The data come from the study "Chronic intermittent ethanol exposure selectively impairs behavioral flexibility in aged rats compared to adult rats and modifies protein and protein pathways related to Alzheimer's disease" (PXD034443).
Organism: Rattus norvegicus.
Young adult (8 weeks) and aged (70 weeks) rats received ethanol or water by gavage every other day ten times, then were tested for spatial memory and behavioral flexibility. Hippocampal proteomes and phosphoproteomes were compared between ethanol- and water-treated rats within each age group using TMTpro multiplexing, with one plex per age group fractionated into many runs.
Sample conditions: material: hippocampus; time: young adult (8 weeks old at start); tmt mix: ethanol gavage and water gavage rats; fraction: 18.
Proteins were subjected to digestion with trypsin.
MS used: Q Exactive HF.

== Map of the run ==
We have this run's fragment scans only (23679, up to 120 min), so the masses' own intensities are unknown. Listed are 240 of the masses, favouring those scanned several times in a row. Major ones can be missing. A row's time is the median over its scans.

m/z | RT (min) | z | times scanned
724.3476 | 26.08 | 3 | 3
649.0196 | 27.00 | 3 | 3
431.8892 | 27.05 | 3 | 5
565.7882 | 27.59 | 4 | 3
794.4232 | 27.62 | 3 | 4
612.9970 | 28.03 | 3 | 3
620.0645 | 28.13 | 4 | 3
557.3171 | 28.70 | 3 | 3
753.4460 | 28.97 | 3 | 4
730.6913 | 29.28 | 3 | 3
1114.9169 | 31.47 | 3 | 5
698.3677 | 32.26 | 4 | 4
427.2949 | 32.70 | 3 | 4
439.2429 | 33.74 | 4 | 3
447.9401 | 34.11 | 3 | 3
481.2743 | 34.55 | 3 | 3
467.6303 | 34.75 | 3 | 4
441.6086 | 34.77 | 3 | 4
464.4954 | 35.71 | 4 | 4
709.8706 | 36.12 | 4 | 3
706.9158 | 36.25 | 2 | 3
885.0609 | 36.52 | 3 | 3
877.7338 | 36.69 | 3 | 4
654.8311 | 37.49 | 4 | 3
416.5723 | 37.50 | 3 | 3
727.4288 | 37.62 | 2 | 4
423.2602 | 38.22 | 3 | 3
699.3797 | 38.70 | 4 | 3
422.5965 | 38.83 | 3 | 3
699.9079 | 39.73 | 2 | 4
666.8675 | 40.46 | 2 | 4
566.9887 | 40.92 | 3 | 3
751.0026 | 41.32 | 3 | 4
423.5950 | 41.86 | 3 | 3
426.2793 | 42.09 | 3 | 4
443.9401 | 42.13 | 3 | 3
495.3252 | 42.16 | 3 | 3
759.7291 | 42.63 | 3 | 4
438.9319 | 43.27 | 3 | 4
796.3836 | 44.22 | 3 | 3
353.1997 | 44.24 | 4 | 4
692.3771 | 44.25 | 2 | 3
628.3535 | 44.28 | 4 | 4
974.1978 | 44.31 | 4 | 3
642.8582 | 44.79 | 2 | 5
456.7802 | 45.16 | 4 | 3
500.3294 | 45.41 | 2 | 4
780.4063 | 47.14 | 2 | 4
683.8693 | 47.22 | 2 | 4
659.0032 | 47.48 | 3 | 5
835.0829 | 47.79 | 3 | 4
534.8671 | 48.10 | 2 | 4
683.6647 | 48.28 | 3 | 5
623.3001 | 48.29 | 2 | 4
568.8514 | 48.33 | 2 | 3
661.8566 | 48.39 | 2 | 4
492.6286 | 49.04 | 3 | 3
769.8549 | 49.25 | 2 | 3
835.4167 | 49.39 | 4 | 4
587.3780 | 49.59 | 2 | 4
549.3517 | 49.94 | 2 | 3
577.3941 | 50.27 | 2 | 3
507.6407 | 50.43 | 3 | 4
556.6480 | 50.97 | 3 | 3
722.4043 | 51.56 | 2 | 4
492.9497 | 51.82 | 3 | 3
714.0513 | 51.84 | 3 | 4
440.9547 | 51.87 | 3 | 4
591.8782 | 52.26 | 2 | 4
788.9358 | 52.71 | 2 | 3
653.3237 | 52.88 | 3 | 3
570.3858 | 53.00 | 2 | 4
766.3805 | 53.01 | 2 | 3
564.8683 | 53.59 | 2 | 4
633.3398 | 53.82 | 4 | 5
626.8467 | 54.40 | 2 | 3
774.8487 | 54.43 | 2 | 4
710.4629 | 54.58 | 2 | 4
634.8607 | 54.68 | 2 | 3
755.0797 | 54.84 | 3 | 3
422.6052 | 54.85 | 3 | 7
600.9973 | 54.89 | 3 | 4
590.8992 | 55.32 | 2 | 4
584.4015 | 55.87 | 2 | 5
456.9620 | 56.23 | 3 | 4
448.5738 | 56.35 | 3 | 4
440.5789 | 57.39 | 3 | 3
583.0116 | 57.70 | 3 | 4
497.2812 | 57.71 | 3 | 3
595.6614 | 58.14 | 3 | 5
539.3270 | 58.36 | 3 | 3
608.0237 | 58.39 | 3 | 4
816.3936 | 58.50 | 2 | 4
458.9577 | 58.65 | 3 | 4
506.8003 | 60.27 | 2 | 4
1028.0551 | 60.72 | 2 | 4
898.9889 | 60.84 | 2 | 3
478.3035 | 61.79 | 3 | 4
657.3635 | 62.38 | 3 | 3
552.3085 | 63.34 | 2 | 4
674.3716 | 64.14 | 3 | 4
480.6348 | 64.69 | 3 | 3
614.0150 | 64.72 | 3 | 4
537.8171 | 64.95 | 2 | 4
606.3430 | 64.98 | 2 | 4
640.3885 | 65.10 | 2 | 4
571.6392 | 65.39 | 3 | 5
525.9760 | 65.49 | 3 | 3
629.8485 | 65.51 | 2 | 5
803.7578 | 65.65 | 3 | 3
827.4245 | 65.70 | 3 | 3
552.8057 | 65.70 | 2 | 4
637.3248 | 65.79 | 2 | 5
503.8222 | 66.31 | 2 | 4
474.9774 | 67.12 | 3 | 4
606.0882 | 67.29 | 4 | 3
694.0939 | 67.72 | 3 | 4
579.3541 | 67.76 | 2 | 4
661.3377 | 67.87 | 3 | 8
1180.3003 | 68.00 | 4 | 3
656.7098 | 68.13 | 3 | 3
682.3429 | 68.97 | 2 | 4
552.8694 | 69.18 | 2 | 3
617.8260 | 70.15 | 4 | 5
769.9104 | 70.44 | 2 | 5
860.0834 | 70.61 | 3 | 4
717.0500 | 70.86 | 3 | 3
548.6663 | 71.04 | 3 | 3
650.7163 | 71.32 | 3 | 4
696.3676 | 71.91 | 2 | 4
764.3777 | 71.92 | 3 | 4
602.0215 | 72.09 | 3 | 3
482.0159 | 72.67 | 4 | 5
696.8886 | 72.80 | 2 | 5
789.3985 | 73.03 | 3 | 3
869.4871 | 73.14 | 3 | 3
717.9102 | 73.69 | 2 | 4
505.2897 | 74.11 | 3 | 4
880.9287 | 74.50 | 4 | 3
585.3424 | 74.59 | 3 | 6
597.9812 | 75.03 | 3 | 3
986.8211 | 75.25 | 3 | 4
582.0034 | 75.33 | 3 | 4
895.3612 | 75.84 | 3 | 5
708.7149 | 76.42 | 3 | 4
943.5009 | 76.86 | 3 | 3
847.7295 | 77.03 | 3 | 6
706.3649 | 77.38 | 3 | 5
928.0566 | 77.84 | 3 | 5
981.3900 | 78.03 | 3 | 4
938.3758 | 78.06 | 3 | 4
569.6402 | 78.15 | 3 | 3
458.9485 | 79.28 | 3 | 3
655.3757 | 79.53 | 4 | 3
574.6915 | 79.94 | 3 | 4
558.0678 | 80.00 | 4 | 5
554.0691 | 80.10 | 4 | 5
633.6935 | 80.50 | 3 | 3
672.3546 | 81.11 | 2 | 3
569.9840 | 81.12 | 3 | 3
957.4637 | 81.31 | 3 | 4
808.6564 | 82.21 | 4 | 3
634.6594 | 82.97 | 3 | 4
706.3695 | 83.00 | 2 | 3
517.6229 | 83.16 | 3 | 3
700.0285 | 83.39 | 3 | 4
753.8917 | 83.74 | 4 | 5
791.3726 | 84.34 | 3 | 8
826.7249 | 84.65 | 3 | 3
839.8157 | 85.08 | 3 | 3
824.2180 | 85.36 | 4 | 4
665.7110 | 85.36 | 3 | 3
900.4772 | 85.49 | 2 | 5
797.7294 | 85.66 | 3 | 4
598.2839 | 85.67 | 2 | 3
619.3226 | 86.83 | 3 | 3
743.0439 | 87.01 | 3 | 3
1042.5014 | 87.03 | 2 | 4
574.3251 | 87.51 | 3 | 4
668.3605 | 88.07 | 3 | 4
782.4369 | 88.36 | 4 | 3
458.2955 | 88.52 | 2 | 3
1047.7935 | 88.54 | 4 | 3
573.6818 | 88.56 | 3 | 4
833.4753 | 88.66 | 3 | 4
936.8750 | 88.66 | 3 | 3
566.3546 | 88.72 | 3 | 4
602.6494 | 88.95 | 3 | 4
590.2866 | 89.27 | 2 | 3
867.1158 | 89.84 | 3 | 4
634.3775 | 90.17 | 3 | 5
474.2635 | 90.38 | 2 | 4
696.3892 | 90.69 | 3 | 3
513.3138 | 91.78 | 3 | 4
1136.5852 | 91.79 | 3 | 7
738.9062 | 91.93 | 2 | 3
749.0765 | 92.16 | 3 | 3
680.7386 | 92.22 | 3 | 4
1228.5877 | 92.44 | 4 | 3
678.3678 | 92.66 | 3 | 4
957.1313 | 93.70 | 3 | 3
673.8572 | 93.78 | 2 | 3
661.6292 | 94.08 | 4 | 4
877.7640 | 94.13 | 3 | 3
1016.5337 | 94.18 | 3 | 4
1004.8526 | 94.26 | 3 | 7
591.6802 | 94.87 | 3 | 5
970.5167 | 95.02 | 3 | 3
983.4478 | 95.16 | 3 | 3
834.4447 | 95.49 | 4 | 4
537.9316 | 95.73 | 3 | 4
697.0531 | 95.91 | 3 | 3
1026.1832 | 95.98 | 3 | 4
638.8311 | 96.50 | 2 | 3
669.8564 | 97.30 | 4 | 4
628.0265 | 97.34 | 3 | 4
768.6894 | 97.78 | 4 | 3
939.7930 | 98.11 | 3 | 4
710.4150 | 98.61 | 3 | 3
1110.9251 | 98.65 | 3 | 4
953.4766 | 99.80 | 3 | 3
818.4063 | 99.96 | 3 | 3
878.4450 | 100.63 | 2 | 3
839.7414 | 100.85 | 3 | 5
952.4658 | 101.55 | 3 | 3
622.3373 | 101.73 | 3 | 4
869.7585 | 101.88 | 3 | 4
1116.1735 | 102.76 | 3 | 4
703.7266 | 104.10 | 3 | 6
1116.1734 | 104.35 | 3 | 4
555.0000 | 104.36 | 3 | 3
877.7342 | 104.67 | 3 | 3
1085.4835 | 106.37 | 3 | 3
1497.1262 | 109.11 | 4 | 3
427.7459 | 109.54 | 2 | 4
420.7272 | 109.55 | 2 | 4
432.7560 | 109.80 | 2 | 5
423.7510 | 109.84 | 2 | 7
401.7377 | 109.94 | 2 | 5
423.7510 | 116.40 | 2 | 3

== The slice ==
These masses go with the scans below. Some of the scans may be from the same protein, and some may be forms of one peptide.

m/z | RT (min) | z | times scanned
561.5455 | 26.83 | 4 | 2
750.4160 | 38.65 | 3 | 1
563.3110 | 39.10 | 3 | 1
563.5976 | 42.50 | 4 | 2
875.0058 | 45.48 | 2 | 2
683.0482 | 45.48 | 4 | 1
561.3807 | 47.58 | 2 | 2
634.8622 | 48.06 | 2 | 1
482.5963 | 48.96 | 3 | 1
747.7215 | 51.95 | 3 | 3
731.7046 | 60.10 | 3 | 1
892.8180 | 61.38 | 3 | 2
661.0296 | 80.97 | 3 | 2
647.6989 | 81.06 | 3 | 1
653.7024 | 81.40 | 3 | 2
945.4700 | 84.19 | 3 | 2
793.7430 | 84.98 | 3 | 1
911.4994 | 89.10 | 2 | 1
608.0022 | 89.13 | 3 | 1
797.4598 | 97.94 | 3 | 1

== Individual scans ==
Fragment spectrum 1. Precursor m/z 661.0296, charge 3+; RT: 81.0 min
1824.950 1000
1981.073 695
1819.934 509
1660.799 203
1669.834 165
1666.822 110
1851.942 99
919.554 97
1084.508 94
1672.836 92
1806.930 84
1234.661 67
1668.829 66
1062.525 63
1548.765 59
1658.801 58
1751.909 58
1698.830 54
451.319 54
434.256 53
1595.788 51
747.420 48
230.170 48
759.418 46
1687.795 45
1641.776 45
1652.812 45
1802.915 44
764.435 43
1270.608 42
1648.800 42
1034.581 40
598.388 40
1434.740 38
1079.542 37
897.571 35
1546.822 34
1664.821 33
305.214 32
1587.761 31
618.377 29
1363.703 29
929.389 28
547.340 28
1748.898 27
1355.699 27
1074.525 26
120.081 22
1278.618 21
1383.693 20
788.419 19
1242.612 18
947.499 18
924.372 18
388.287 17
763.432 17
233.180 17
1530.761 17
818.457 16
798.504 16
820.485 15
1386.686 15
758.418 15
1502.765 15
Sequence: [TMTpro]-ELAEAEDVSIFK[TMTpro] + a sodium ion in place of a proton (+21.982 Da) (site open) - 40%
What each peak is: imm F at 120.081, tag ion at 305.214, b1 at 434.256, y1 at 451.319, b2 at 547.340, y2 at 598.388, b3 at 618.377, b4 at 747.420, y4 at 798.504, b5 at 818.457, y5 at 897.571, b6 at 947.499, y6 at 1034.581, b7 at 1084.508, y8 at 1234.661, a9 at 1242.612, b9 at 1270.608, a10 at 1355.699, y9 at 1363.703, b10 at 1383.693, y10 at 1434.740, a11 at 1502.765, b11 at 1530.761, prec at 1981.073

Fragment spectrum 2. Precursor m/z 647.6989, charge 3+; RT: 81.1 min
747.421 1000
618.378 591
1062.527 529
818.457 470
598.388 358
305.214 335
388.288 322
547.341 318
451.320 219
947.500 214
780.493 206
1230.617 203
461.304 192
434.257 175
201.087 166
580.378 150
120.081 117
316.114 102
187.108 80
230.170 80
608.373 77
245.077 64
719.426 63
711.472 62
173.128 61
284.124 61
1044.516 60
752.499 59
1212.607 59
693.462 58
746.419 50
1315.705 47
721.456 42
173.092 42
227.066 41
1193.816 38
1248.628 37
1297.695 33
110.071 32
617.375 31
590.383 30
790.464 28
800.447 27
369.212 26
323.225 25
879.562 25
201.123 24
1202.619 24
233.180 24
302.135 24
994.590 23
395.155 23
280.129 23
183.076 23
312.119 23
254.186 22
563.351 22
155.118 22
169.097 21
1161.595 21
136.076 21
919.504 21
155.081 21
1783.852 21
Sequence: [TMTpro]-ELAEAEDVS[Dehydrated]IFK[TMTpro] - 90%
What each peak is: imm F at 120.081, int. VS[Dehydrated] at 169.097, int. AE-CO at 173.092, int. AE-H2O at 183.076, int. AE at 201.087, int. ED-H2O at 227.066, int. ED at 245.077, int. DVS[Dehydrated] at 284.124, tag ion at 305.214, int. AED at 316.114, b1 at 434.257, y1 at 451.320, b2 at 547.341, y2-H2O at 580.378, a3 at 590.383, y2 at 598.388, b3 at 618.378, y3-H2O at 693.462, y3 at 711.472, a4 at 719.426, b4 at 747.421, y4 at 780.493, a5 at 790.464, b5-H2O at 800.447, b5 at 818.457, y5 at 879.562, a6 at 919.504, b6 at 947.500, y6 at 994.590, b7-H2O at 1044.516, b7 at 1062.527, b8 at 1161.595, a9 at 1202.619, b9-H2O at 1212.607, b9 at 1230.617

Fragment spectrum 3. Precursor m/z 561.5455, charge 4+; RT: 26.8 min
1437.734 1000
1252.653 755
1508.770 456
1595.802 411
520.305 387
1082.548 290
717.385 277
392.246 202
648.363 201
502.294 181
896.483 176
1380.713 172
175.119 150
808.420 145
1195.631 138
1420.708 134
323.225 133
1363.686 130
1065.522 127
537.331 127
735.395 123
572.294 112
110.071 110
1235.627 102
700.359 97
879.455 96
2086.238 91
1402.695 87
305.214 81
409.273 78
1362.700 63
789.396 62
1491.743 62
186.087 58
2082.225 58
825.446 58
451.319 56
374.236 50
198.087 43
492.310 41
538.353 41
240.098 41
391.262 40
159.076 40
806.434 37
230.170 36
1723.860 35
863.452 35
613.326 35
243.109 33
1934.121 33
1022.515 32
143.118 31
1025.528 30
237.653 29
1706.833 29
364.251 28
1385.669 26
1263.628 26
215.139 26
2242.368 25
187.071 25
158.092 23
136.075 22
Sequence: [TMTpro]-SQQSAGQGLGEAPRPHYR - 99%
What each peak is: imm H at 110.071, imm Y at 136.075, y1-NH3 at 158.092, int. SA at 159.076, y1 at 175.119, int. GQ at 186.087, int. GE at 187.071, int. GQG at 243.109, tag ion at 305.214, a1 at 364.251, b1 at 392.246, a2 at 492.310, b2-H2O at 502.294, b2 at 520.305, y4 at 572.294, b3 at 648.363, b4-H2O at 717.385, b4 at 735.395, b5 at 806.434, y6-NH3 at 808.420, y6 at 825.446, b6 at 863.452, y7-NH3 at 879.455, y7 at 896.483, y8 at 1025.528, y9-NH3 at 1065.522, y9 at 1082.548, y10 at 1195.631, y11-NH3 at 1235.627, y11 at 1252.653, y12-H2O at 1362.700, y12-NH3 at 1363.686, y12 at 1380.713, y13-NH3 at 1420.708, y13 at 1437.734, y14-NH3 at 1491.743, y14 at 1508.770, y15 at 1595.802, y16-NH3 at 1706.833, y16 at 1723.860

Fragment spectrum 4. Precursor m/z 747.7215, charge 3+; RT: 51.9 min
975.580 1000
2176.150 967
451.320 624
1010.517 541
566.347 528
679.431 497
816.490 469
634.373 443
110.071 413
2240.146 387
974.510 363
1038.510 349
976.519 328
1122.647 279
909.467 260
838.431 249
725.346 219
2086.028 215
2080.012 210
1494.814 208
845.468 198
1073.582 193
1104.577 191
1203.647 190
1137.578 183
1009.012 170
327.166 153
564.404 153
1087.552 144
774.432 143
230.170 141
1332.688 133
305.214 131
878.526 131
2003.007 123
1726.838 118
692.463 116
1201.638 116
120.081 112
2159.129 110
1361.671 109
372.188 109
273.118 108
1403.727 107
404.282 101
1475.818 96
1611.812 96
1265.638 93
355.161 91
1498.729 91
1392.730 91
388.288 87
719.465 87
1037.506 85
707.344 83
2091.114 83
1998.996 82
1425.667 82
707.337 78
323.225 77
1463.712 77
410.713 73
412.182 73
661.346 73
Sequence: [TMTpro]-GEM[Oxidation]SLAEVQC[Carbamidomethyl]HLDK[TMTpro] - 99%
What each peak is: imm H at 110.071, tag ion at 305.214, y1 at 451.320, y2 at 566.347, b4-CH4SO at 661.346, y3 at 679.431, b4-H2O at 707.337, b4 at 725.346, b5-CH4SO at 774.432, y4 at 816.490, b5 at 838.431, b6-CH4SO at 845.468, b6 at 909.467, b7-CH4SO at 974.510, y5 at 976.519, a7 at 1010.517, b7 at 1038.510, b8-CH4SO at 1073.582, y6-NH3 at 1087.552, y6 at 1104.577, b8 at 1137.578, b9-CH4SO at 1201.638, y7 at 1203.647, b9 at 1265.638, y8 at 1332.688, b10-CH4SO at 1361.671, y9 at 1403.727, b10 at 1425.667, b11-CH4SO at 1498.729, b12-CH4SO at 1611.812, b13-CH4SO at 1726.838

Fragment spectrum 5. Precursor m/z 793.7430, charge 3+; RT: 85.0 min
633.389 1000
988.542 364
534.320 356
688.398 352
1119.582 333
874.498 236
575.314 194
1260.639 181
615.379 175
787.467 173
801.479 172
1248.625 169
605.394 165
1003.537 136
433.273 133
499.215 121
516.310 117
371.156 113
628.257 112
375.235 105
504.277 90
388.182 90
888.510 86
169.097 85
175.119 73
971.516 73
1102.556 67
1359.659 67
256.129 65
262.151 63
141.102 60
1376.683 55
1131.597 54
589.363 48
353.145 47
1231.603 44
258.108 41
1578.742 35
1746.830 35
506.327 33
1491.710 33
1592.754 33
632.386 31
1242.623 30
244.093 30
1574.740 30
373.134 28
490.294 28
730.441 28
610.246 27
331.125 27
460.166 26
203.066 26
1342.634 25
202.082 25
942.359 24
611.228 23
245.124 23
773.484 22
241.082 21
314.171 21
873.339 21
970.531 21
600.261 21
Sequence: [TMTpro]-QTVPASDQEMNSVLAELSR - 99%
What each peak is: int. PA-CO at 141.102, int. PA at 169.097, y1 at 175.119, int. NS at 202.082, int. SD at 203.066, int. DQ at 244.093, y2-NH3 at 245.124, int. PAS at 256.129, int. QE at 258.108, y2 at 262.151, int. LAE at 314.171, int. SDQ at 331.125, int. PASD at 371.156, int. DQE at 373.134, y3 at 375.235, b1 at 433.273, int. SDQE at 460.166, int. PASDQ at 499.215, y4 at 504.277, a2 at 506.327, b2-H2O at 516.310, b2 at 534.320, y5 at 575.314, a3 at 605.394, b3-H2O at 615.379, int. PASDQE at 628.257, b3 at 633.389, y6 at 688.398, b4 at 730.441, a5 at 773.484, y7 at 787.467, b5 at 801.479, y8 at 874.498, b6 at 888.510, y9-H2O at 970.531, y9-NH3 at 971.516, y9 at 988.542, b7 at 1003.537, y10-NH3 at 1102.556, y10 at 1119.582, b8 at 1131.597, y11-NH3 at 1231.603, b9-H2O at 1242.623, y11 at 1248.625, b9 at 1260.639, y12-NH3 at 1359.659, y12 at 1376.683, y13 at 1491.710, b12-H2O at 1574.740, y14 at 1578.742, b12 at 1592.754, y16 at 1746.830

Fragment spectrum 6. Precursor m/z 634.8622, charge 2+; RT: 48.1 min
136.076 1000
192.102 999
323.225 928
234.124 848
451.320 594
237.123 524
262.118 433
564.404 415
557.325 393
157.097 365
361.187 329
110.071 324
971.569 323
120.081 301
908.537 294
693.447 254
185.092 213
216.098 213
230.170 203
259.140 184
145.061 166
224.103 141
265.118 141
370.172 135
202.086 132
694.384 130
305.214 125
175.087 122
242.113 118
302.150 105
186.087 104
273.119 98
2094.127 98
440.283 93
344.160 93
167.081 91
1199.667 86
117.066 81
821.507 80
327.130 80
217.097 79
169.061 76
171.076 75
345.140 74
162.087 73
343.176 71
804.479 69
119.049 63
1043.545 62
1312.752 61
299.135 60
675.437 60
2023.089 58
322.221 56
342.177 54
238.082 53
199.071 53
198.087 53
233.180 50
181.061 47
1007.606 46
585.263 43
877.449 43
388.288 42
Sequence: NFVSQELK[TMTpro] - 99%
What each peak is: imm F at 120.081, a2 at 234.124, b2 at 262.118, tag ion at 305.214, int. SQE-H2O at 327.130, b3-H2O at 343.176, b3-NH3 at 344.160, int. SQE at 345.140, b3 at 361.187, y1 at 451.320, y2 at 564.404, y3-H2O at 675.437, y3 at 693.447, y4-NH3 at 804.479, y4 at 821.507, y5 at 908.537, y6 at 1007.606

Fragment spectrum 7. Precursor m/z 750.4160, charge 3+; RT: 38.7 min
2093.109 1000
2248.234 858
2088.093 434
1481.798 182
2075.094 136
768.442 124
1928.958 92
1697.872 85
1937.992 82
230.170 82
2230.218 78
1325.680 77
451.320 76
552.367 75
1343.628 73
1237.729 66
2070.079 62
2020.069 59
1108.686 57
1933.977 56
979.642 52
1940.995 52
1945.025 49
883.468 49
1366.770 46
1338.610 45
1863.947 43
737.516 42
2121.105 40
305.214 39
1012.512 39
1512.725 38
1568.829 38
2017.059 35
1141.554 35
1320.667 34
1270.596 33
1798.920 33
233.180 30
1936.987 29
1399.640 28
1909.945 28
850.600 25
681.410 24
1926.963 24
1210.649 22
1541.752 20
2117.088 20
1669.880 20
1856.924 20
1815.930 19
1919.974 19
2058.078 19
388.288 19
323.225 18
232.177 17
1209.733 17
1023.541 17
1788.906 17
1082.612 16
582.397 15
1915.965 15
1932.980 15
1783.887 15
Sequence: [TMTpro]-K[TMTpro]LEEEEDSETK[TMTpro] - 99%
What each peak is: tag ion at 305.214, y1 at 451.320, y2 at 552.367, y3 at 681.410, b1 at 737.516, y4 at 768.442, b2 at 850.600, y5 at 883.468, b3 at 979.642, y6 at 1012.512, b4 at 1108.686, y7 at 1141.554, a5 at 1209.733, b5 at 1237.729, y8 at 1270.596, b6 at 1366.770, y9 at 1399.640, b7 at 1481.798, y10 at 1512.725, b8 at 1568.829, a9 at 1669.880, b9 at 1697.872, b10 at 1798.920

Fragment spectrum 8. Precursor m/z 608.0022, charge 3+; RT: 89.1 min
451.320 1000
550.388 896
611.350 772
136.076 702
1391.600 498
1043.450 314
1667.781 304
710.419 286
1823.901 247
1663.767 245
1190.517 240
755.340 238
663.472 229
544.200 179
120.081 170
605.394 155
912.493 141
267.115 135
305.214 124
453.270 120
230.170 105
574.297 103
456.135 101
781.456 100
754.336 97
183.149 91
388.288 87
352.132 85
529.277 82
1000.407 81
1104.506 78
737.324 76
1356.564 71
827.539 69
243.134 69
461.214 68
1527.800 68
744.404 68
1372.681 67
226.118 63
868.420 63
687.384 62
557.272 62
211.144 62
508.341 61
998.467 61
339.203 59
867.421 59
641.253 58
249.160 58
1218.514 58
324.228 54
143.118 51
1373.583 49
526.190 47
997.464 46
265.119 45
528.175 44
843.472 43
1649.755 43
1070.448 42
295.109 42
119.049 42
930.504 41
Sequence: QDDGGAPILEYIVK[TMTpro] - 99%
What each peak is: imm Y at 136.076, int. GAP at 226.118, tag ion at 305.214, int. PIL at 324.228, int. GAPI at 339.203, y1 at 451.320, int. PILE at 453.270, b5-NH3 at 456.135, b6-H2O at 526.190, b6 at 544.200, y2 at 550.388, b7 at 641.253, y3 at 663.472, b8 at 754.336, b9 at 867.421, b9 M+1 at 868.420

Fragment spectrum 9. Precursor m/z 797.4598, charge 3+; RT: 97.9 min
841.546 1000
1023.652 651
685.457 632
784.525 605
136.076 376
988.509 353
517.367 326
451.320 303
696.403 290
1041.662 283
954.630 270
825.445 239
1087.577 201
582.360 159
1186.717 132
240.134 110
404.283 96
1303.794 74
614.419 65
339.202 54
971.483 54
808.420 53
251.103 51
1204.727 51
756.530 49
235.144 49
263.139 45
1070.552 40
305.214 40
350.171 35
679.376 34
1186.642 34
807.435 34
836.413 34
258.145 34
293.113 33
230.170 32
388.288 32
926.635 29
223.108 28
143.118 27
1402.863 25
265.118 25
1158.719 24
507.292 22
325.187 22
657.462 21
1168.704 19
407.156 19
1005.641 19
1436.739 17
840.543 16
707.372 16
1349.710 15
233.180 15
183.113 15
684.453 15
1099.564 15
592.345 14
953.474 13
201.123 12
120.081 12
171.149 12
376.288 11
Sequence: [TMTpro]-VLPAVGISYVVYENMK[TMTpro] - 99%
What each peak is: imm Y at 136.076, int. IS-H2O at 183.113, int. IS at 201.123, int. SY-CO at 223.108, int. YV-CO at 235.144, int. GIS-H2O at 240.134, int. SY at 251.103, int. GIS at 258.145, int. YV at 263.139, int. YE-CO at 265.118, int. YE at 293.113, tag ion at 305.214, int. PAVG at 325.187, int. SYV at 350.171, a1 at 376.288, b1 at 404.283, int. YEN at 407.156, y1 at 451.320, b2 at 517.367, y2 at 582.360, b3 at 614.419, a4 at 657.462, y3-NH3 at 679.376, b4 at 685.457, y3 at 696.403, a5 at 756.530, b5 at 784.525, y4-H2O at 807.435, y4-NH3 at 808.420, y4 at 825.445, b6 at 841.546, a7 at 926.635, b7 at 954.630, y5-NH3 at 971.483, y5 at 988.509, b8-H2O at 1023.652, b8 at 1041.662, y6-NH3 at 1070.552, y6 at 1087.577, y7 at 1186.642, b9-H2O at 1186.717, b9 at 1204.727, b10 at 1303.794, y8 at 1349.710, b11 at 1402.863, y9 at 1436.739

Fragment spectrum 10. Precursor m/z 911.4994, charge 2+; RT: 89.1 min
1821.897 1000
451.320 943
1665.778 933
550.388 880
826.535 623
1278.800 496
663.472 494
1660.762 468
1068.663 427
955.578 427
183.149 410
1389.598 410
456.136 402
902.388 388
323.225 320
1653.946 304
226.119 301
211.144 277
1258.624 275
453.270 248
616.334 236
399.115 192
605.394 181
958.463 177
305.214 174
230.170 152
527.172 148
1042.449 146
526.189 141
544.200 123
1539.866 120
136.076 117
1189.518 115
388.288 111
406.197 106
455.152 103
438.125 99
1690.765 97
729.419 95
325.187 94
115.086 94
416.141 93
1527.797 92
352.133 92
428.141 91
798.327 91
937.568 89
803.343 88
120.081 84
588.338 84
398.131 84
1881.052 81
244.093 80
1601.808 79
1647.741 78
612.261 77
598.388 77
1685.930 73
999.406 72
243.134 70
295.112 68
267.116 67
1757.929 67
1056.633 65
The same neutral mass as scan 8, in a different charge state and at about the same time. Recurring here: scan 8's b6, y1, y2 and y3.
Sequence: QDDGGAPILEYIVK[TMTpro] - 99%
What each peak is: imm Y at 136.076, int. GAP at 226.119, b2 at 244.093, tag ion at 305.214, b4-H2O at 398.131, b4-NH3 at 399.115, int. LEY at 406.197, b4 at 416.141, y1 at 451.320, int. PILE at 453.270, b5-H2O at 455.152, b5-NH3 at 456.136, b6-H2O at 526.189, b6-NH3 at 527.172, b6 at 544.200, y2 at 550.388, int. PILEY at 616.334, y3 at 663.472, int. PILEYI at 729.419, y4 at 826.535, y5-H2O at 937.568, y5 at 955.578, y6 at 1068.663, y8 at 1278.800

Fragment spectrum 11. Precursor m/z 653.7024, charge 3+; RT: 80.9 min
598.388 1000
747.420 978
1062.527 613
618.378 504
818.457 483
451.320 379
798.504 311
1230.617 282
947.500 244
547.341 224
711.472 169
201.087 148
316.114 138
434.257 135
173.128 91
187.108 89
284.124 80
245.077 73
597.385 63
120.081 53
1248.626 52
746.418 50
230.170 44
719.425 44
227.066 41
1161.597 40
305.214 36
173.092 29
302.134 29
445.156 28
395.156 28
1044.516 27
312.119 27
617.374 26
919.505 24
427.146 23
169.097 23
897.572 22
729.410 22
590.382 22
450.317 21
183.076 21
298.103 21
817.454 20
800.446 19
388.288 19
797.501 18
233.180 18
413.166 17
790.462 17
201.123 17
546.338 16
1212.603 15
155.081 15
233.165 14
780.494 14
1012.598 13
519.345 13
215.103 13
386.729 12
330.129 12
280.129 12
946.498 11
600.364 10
Relative to scan 2, the neutral mass is about 18.01 Da heavier. Recurring here: scan 2's b4, b5, b6, b7, b8, y1, y2 and y3. Shifted by that mass: that scan's b9 to 1248.626, y4 to 798.504, y5 to 897.572, y6 to 1012.598.
Sequence: [TMTpro]-ELAEAEDVSIFK[TMTpro] - 99%
What each peak is: imm F at 120.081, int. VS-H2O at 169.097, int. AE-CO at 173.092, int. SI-CO at 173.128, int. AE-H2O at 183.076, int. VS at 187.108, int. AE at 201.087, int. SI at 201.123, int. DV at 215.103, int. ED-H2O at 227.066, int. ED at 245.077, int. DVS-H2O at 284.124, int. AED-H2O at 298.103, int. DVS at 302.134, tag ion at 305.214, int. EAE-H2O at 312.119, int. AED at 316.114, int. EAE at 330.129, b1 at 434.257, int. EAED at 445.156, y1 at 451.320, a2 at 519.345, b2 at 547.341, a3 at 590.382, y2 at 598.388, b3-H2O at 600.364, b3 at 618.378, y3 at 711.472, a4 at 719.425, b4-H2O at 729.410, b4 at 747.420, y4-H2O at 780.494, a5 at 790.462, y4 at 798.504, b5-H2O at 800.446, b5 at 818.457, y5 at 897.572, a6 at 919.505, b6 at 947.500, y6 at 1012.598, b7-H2O at 1044.516, b7 at 1062.527, b8 at 1161.597, b9-H2O at 1230.617, b9 at 1248.626

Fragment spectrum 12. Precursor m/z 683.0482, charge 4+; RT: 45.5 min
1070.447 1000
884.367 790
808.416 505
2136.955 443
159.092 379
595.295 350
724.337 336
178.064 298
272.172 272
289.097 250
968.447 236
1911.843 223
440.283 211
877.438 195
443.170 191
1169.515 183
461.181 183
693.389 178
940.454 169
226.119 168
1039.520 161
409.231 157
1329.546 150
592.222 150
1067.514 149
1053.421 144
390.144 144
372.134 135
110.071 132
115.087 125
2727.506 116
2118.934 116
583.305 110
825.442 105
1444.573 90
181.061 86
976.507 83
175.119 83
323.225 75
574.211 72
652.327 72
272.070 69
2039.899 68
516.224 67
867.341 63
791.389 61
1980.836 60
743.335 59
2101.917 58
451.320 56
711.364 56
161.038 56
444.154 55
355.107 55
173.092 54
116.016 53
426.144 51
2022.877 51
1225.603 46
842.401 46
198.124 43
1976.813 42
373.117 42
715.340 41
Sequence: [TMTpro]-C[Carbamidomethyl]QTAMPQYDC[Carbamidomethyl]VWC[Carbamidomethyl]EGEHPR isolated at M+1 - 99%
What each peak is: imm H at 110.071, imm W at 159.092, int. TA at 173.092, y1 at 175.119, int. PQ-CO at 198.124, int. PQ at 226.119, y2 at 272.172, y3 at 409.231, y5 at 595.295, y6 at 724.337, y7-NH3 at 867.341, y7 at 884.367, y8-NH3 at 1053.421, y8 at 1070.447, y9 at 1169.515, y10 at 1329.546, y11 at 1444.573

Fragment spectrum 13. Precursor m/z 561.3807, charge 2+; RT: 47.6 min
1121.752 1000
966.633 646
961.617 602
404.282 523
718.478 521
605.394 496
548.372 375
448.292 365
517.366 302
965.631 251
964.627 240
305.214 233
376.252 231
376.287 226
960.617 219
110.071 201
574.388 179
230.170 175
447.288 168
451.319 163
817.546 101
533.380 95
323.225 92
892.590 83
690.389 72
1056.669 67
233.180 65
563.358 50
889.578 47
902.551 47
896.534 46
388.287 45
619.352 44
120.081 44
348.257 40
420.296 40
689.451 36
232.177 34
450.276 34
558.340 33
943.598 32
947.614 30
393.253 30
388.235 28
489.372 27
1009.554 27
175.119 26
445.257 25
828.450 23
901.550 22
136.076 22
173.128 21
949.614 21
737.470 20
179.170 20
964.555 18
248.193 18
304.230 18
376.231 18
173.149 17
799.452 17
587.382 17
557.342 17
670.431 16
Sequence: no peptide assigned

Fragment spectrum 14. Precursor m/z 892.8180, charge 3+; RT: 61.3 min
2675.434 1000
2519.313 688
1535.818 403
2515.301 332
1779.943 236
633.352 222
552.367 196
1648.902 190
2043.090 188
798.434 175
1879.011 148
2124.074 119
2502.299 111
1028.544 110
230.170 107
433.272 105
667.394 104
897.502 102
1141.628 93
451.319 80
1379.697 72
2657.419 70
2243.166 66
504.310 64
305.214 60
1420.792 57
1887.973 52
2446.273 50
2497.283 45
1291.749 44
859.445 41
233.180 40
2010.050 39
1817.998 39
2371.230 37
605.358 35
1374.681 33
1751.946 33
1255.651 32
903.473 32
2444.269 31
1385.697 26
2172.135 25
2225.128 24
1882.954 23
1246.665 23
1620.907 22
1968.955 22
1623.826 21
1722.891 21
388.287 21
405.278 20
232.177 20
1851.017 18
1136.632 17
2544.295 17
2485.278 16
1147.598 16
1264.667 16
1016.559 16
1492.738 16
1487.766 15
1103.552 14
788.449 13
Sequence: [TMTpro]-QAEPEK[TMTpro]EDIMVMDTK[TMTpro] - 99%
What each peak is: tag ion at 305.214, a1 at 405.278, b1 at 433.272, y1 at 451.319, b2 at 504.310, y2 at 552.367, a3 at 605.358, b3 at 633.352, y3 at 667.394, int. EPEK[TMTpro] at 788.449, y4 at 798.434, b5 at 859.445, y5 at 897.502, int. PEK[TMTpro]ED at 903.473, int. PEK[TMTpro]EDI at 1016.559, y6 at 1028.544, y7 at 1141.628, b6 at 1291.749, y9 at 1385.697, b7 at 1420.792, b8 at 1535.818, a9 at 1620.907, b9 at 1648.902, a10 at 1751.946, b10 at 1779.943, y10 at 1817.998, a11 at 1851.017, b11 at 1879.011, b12 at 2010.050

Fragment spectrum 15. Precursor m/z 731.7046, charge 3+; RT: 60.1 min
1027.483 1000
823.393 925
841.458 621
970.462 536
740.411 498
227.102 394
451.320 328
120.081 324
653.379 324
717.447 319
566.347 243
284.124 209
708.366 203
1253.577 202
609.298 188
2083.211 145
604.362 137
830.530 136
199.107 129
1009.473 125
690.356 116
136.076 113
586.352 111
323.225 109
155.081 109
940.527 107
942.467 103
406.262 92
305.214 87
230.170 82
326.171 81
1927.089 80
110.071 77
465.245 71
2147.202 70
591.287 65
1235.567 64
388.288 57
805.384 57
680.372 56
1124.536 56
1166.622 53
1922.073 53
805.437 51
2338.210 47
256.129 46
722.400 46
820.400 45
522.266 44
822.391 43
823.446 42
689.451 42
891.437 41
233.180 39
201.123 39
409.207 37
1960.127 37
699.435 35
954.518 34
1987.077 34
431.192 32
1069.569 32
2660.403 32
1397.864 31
Sequence: [TMTpro]-C[Carbamidomethyl]GSVDFGPEVTSSDK[TMTpro] - 99%
What each peak is: imm F at 120.081, int. GP at 155.081, int. PE-CO at 199.107, int. VT at 201.123, int. PE at 227.102, int. GPE at 284.124, tag ion at 305.214, int. PEV at 326.171, int. FGPE at 431.192, y1 at 451.320, b1 at 465.245, b2 at 522.266, y2 at 566.347, b3-H2O at 591.287, b3 at 609.298, y3 at 653.379, a4 at 680.372, b4-H2O at 690.356, b4 at 708.366, y4-H2O at 722.400, y4 at 740.411, b5-H2O at 805.384, b5 at 823.393, y5-H2O at 823.446, y5 at 841.458, y6 at 940.527, a6 at 942.467, b6 at 970.462, b7-H2O at 1009.473, b7 at 1027.483, y7 at 1069.569, b8 at 1124.536, y8 at 1166.622, b9-H2O at 1235.567, b9 at 1253.577

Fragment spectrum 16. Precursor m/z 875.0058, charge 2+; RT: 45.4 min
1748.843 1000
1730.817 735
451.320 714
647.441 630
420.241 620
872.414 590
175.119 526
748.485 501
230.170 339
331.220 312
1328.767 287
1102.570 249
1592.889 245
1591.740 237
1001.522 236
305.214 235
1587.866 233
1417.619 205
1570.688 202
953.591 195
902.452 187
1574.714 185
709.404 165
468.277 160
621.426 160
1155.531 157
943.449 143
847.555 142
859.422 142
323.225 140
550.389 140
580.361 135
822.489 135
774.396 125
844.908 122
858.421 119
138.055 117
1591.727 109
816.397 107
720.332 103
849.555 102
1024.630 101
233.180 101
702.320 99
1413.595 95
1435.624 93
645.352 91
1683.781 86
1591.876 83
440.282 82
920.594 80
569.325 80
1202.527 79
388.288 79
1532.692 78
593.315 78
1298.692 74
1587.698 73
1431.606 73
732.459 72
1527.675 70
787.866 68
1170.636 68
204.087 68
Sequence: [TMTpro]-DPQEQVTPVK[TMTpro] - 99%
What each peak is: tag ion at 305.214, b1 at 420.241, y1 at 451.320, y2 at 550.389, b3 at 645.352, y3 at 647.441, y4 at 748.485, b4 at 774.396, y5 at 847.555, b5 at 902.452, b6 at 1001.522, b7 at 1102.570, b9 at 1298.692

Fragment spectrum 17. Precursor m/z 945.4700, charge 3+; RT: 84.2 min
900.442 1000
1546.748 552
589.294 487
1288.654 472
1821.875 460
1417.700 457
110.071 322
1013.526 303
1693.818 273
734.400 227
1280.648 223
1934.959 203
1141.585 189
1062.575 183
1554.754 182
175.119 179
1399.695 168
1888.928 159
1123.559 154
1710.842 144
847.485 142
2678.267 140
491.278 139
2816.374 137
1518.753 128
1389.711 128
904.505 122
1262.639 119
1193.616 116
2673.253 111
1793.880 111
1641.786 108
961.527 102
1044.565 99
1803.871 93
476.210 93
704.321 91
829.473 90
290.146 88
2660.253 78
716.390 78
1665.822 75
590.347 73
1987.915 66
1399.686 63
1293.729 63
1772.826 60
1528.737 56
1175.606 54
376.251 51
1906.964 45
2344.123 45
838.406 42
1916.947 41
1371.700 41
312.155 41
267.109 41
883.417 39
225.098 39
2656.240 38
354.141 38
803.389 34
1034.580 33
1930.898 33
Sequence: [TMTpro]-ADVGSIGGTMSHEFQLPVDIGEDR - 99%
What each peak is: imm H at 110.071, y1 at 175.119, int. SH at 225.098, int. HE at 267.109, y2 at 290.146, int. PVD at 312.155, int. SHE at 354.141, b1 at 376.251, y4 at 476.210, b2 at 491.278, y5 at 589.294, b3 at 590.347, y6 at 704.321, b5-H2O at 716.390, b5 at 734.400, y7 at 803.389, b6-H2O at 829.473, b14-H2O²⁺ at 838.406, b6 at 847.485, y8-NH3 at 883.417, y8 at 900.442, b7 at 904.505, b8 at 961.527, y9 at 1013.526, a9 at 1034.580, b9-H2O at 1044.565, b9 at 1062.575, b19²⁺ at 1123.559, y10 at 1141.585, b10-H2O at 1175.606, b10 at 1193.616, b11-H2O at 1262.639, b11 at 1280.648, y11 at 1288.654, a12 at 1389.711, y12-H2O at 1399.686, b12-H2O at 1399.695, b12 at 1417.700, a13 at 1518.753, b13-H2O at 1528.737, b13 at 1546.748, y13 at 1554.754, y14 at 1641.786, a14 at 1665.822, b14 at 1693.818, y15 at 1772.826, a15 at 1793.880, b15-H2O at 1803.871, b15 at 1821.875, a16 at 1906.964, b16-H2O at 1916.947, y17 at 1930.898, b16 at 1934.959, y18 at 1987.915, y22 at 2344.123

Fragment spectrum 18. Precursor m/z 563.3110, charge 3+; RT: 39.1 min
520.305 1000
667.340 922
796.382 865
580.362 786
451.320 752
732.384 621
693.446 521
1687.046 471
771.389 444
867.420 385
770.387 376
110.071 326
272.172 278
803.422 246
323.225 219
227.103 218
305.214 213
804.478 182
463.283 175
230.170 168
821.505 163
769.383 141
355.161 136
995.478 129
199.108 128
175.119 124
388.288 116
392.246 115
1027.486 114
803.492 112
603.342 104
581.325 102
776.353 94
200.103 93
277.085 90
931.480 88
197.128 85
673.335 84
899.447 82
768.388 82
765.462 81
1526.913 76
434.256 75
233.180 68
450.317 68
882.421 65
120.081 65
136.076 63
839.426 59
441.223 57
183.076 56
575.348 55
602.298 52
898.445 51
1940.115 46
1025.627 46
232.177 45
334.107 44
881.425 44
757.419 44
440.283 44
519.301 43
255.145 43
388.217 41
Sequence: [TMTpro]-SAGM[Oxidation]EAQLEK[TMTpro] - 99%
What each peak is: int. AQ at 200.103, int. M[Oxidation]E at 277.085, tag ion at 305.214, int. GM[Oxidation]E at 334.107, b1 at 392.246, y1 at 451.320, b2 at 463.283, b3 at 520.305, y2 at 580.362, b4-CH4SO at 603.342, b4 at 667.340, y3 at 693.446, b5-CH4SO at 732.384, a5 at 768.388, b5 at 796.382, b6-CH4SO at 803.422, y4-H2O at 803.492, y4-NH3 at 804.478, y4 at 821.505, a6 at 839.426, b6 at 867.420, b7-CH4SO at 931.480, b7 at 995.478

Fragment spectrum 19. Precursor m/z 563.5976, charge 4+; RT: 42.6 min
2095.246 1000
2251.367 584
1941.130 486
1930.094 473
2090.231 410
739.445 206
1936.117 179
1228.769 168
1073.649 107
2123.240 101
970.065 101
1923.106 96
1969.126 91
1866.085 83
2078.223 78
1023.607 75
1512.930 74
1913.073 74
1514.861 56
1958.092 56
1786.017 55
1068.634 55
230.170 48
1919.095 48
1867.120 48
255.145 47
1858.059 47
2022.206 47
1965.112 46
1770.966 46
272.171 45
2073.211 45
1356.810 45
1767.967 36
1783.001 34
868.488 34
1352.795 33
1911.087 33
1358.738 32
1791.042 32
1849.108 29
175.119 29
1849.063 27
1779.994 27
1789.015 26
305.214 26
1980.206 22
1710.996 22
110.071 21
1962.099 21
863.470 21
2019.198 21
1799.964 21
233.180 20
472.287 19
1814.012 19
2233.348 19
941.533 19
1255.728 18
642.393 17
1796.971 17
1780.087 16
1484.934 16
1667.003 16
Sequence: [TMTpro]-K[TMTpro]GNDGK[TMTpro]PGLSLPR - 90%
What each peak is: y1 at 175.119, y2-NH3 at 255.145, y2 at 272.171, tag ion at 305.214, y4 at 472.287, y6 at 642.393, y7 at 739.445, b4 at 1023.607, y9 at 1228.769, a6 at 1484.934, b6 at 1512.930, y12 at 1514.861, b8 at 1667.003, b9 at 1780.087, b10-H2O at 1849.108, b10 at 1867.120, b11 at 1980.206, prec at 2251.367

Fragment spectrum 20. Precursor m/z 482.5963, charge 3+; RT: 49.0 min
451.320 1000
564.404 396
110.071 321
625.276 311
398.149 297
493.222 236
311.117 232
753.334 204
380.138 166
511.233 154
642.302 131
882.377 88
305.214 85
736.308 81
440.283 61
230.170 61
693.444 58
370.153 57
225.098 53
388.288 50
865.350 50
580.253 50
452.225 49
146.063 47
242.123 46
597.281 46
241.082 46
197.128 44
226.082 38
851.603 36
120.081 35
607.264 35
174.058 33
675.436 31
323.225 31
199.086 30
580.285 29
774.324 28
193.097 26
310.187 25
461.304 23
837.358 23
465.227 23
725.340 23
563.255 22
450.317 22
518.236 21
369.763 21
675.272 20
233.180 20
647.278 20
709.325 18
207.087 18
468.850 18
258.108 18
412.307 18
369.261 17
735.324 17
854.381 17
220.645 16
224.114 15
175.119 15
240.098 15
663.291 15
Sequence: [Acetyl]-MHSLNQEIK[TMTpro] - 99%
What each peak is: imm H at 110.071, a1 at 146.063, b1 at 174.058, int. HS-H2O at 207.087, int. HS at 225.098, int. QE-H2O at 240.098, int. QE at 258.108, tag ion at 305.214, b2 at 311.117, a3 at 370.153, b3-H2O at 380.138, b3 at 398.149, y1 at 451.320, int. HSLN at 452.225, b4-H2O at 493.222, b4 at 511.233, y2 at 564.404, a5 at 597.281, b5-H2O at 607.264, b5 at 625.276, y3-H2O at 675.436, y3 at 693.444, a6 at 725.340, b6-H2O at 735.324, b6-NH3 at 736.308, b6 at 753.334, a7 at 854.381, b7-NH3 at 865.350, b7 at 882.377

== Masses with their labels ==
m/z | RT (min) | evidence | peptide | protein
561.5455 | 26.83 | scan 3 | [TMTpro]-SQQSAGQGLGEAPRPHYR | Bcr
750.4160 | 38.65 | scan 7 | [TMTpro]-K[TMTpro]LEEEEDSETK[TMTpro] | Vps33b
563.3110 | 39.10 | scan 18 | [TMTpro]-SAGM[Oxidation]EAQLEK[TMTpro] | Cttnbp2
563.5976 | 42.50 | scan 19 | [TMTpro]-K[TMTpro]GNDGK[TMTpro]PGLSLPR | Cttnbp2
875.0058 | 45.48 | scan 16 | [TMTpro]-DPQEQVTPVK[TMTpro] | Itpr1
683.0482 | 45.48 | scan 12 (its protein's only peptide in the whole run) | [TMTpro]-C[Carbamidomethyl]QTAMPQYDC[Carbamidomethyl]VWC[Carbamidomethyl]EGEHPR isolated at M+1 | Plxnb1 (rests on one peptide)
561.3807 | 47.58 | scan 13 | unlabelled | -
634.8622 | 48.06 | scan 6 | NFVSQELK[TMTpro] | Vps33b
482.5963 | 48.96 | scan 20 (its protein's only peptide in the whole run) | [Acetyl]-MHSLNQEIK[TMTpro] | Dusp19 (rests on one peptide)
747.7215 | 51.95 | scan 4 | [TMTpro]-GEM[Oxidation]SLAEVQC[Carbamidomethyl]HLDK[TMTpro] | Itpr1
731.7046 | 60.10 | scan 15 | [TMTpro]-C[Carbamidomethyl]GSVDFGPEVTSSDK[TMTpro] | Vps33b
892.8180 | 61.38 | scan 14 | [TMTpro]-QAEPEK[TMTpro]EDIMVMDTK[TMTpro] | Itpr1
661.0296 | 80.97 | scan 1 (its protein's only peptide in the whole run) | [TMTpro]-ELAEAEDVSIFK[TMTpro] plus a sodium ion in place of a proton (+21.982 Da), site not determined (only a guess) | Atp5me, if the peptide is right (rests on one peptide)
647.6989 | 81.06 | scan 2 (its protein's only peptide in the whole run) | [TMTpro]-ELAEAEDVS[Dehydrated]IFK[TMTpro] | Atp5me (rests on one peptide)
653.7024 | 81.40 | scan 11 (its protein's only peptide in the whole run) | [TMTpro]-ELAEAEDVSIFK[TMTpro] | Atp5me (rests on one peptide)
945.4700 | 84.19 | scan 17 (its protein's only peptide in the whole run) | [TMTpro]-ADVGSIGGTMSHEFQLPVDIGEDR | Pars2 (rests on one peptide)
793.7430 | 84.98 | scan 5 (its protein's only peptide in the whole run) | [TMTpro]-QTVPASDQEMNSVLAELSR | Plxnb1 (rests on one peptide)
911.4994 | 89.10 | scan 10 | QDDGGAPILEYIVK[TMTpro] | Ncam2
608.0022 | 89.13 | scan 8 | QDDGGAPILEYIVK[TMTpro] | Ncam2
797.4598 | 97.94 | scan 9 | [TMTpro]-VLPAVGISYVVYENMK[TMTpro] | Slc25a24

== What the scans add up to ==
- Scans 4, 14 and 16: 3 peptides of Inositol 1,4,5-trisphosphate-gated calcium channel ITPR1 (Itpr1, P29994). These scans cover residues 793-802, 957-971 and 1788-1801 of its 2750 residues.
- Scans 5 and 12: 2 peptides of Plexin-B1 (Plxnb1, D3ZDX5). These scans cover residues 1030-1048 and 2044-2062 of its 2121 residues.
- Scans 6, 7 and 15: 3 peptides of Vacuolar protein sorting-associated protein 33B (Vps33b, Q63616). These scans cover residues 209-219, 259-273 and 325-332 of its 617 residues.
- Scans 18 and 19: 2 peptides of Cortactin-binding protein 2 (Cttnbp2, Q2IBD4). These scans cover residues 219-228 and 270-282 of its 1649 residues.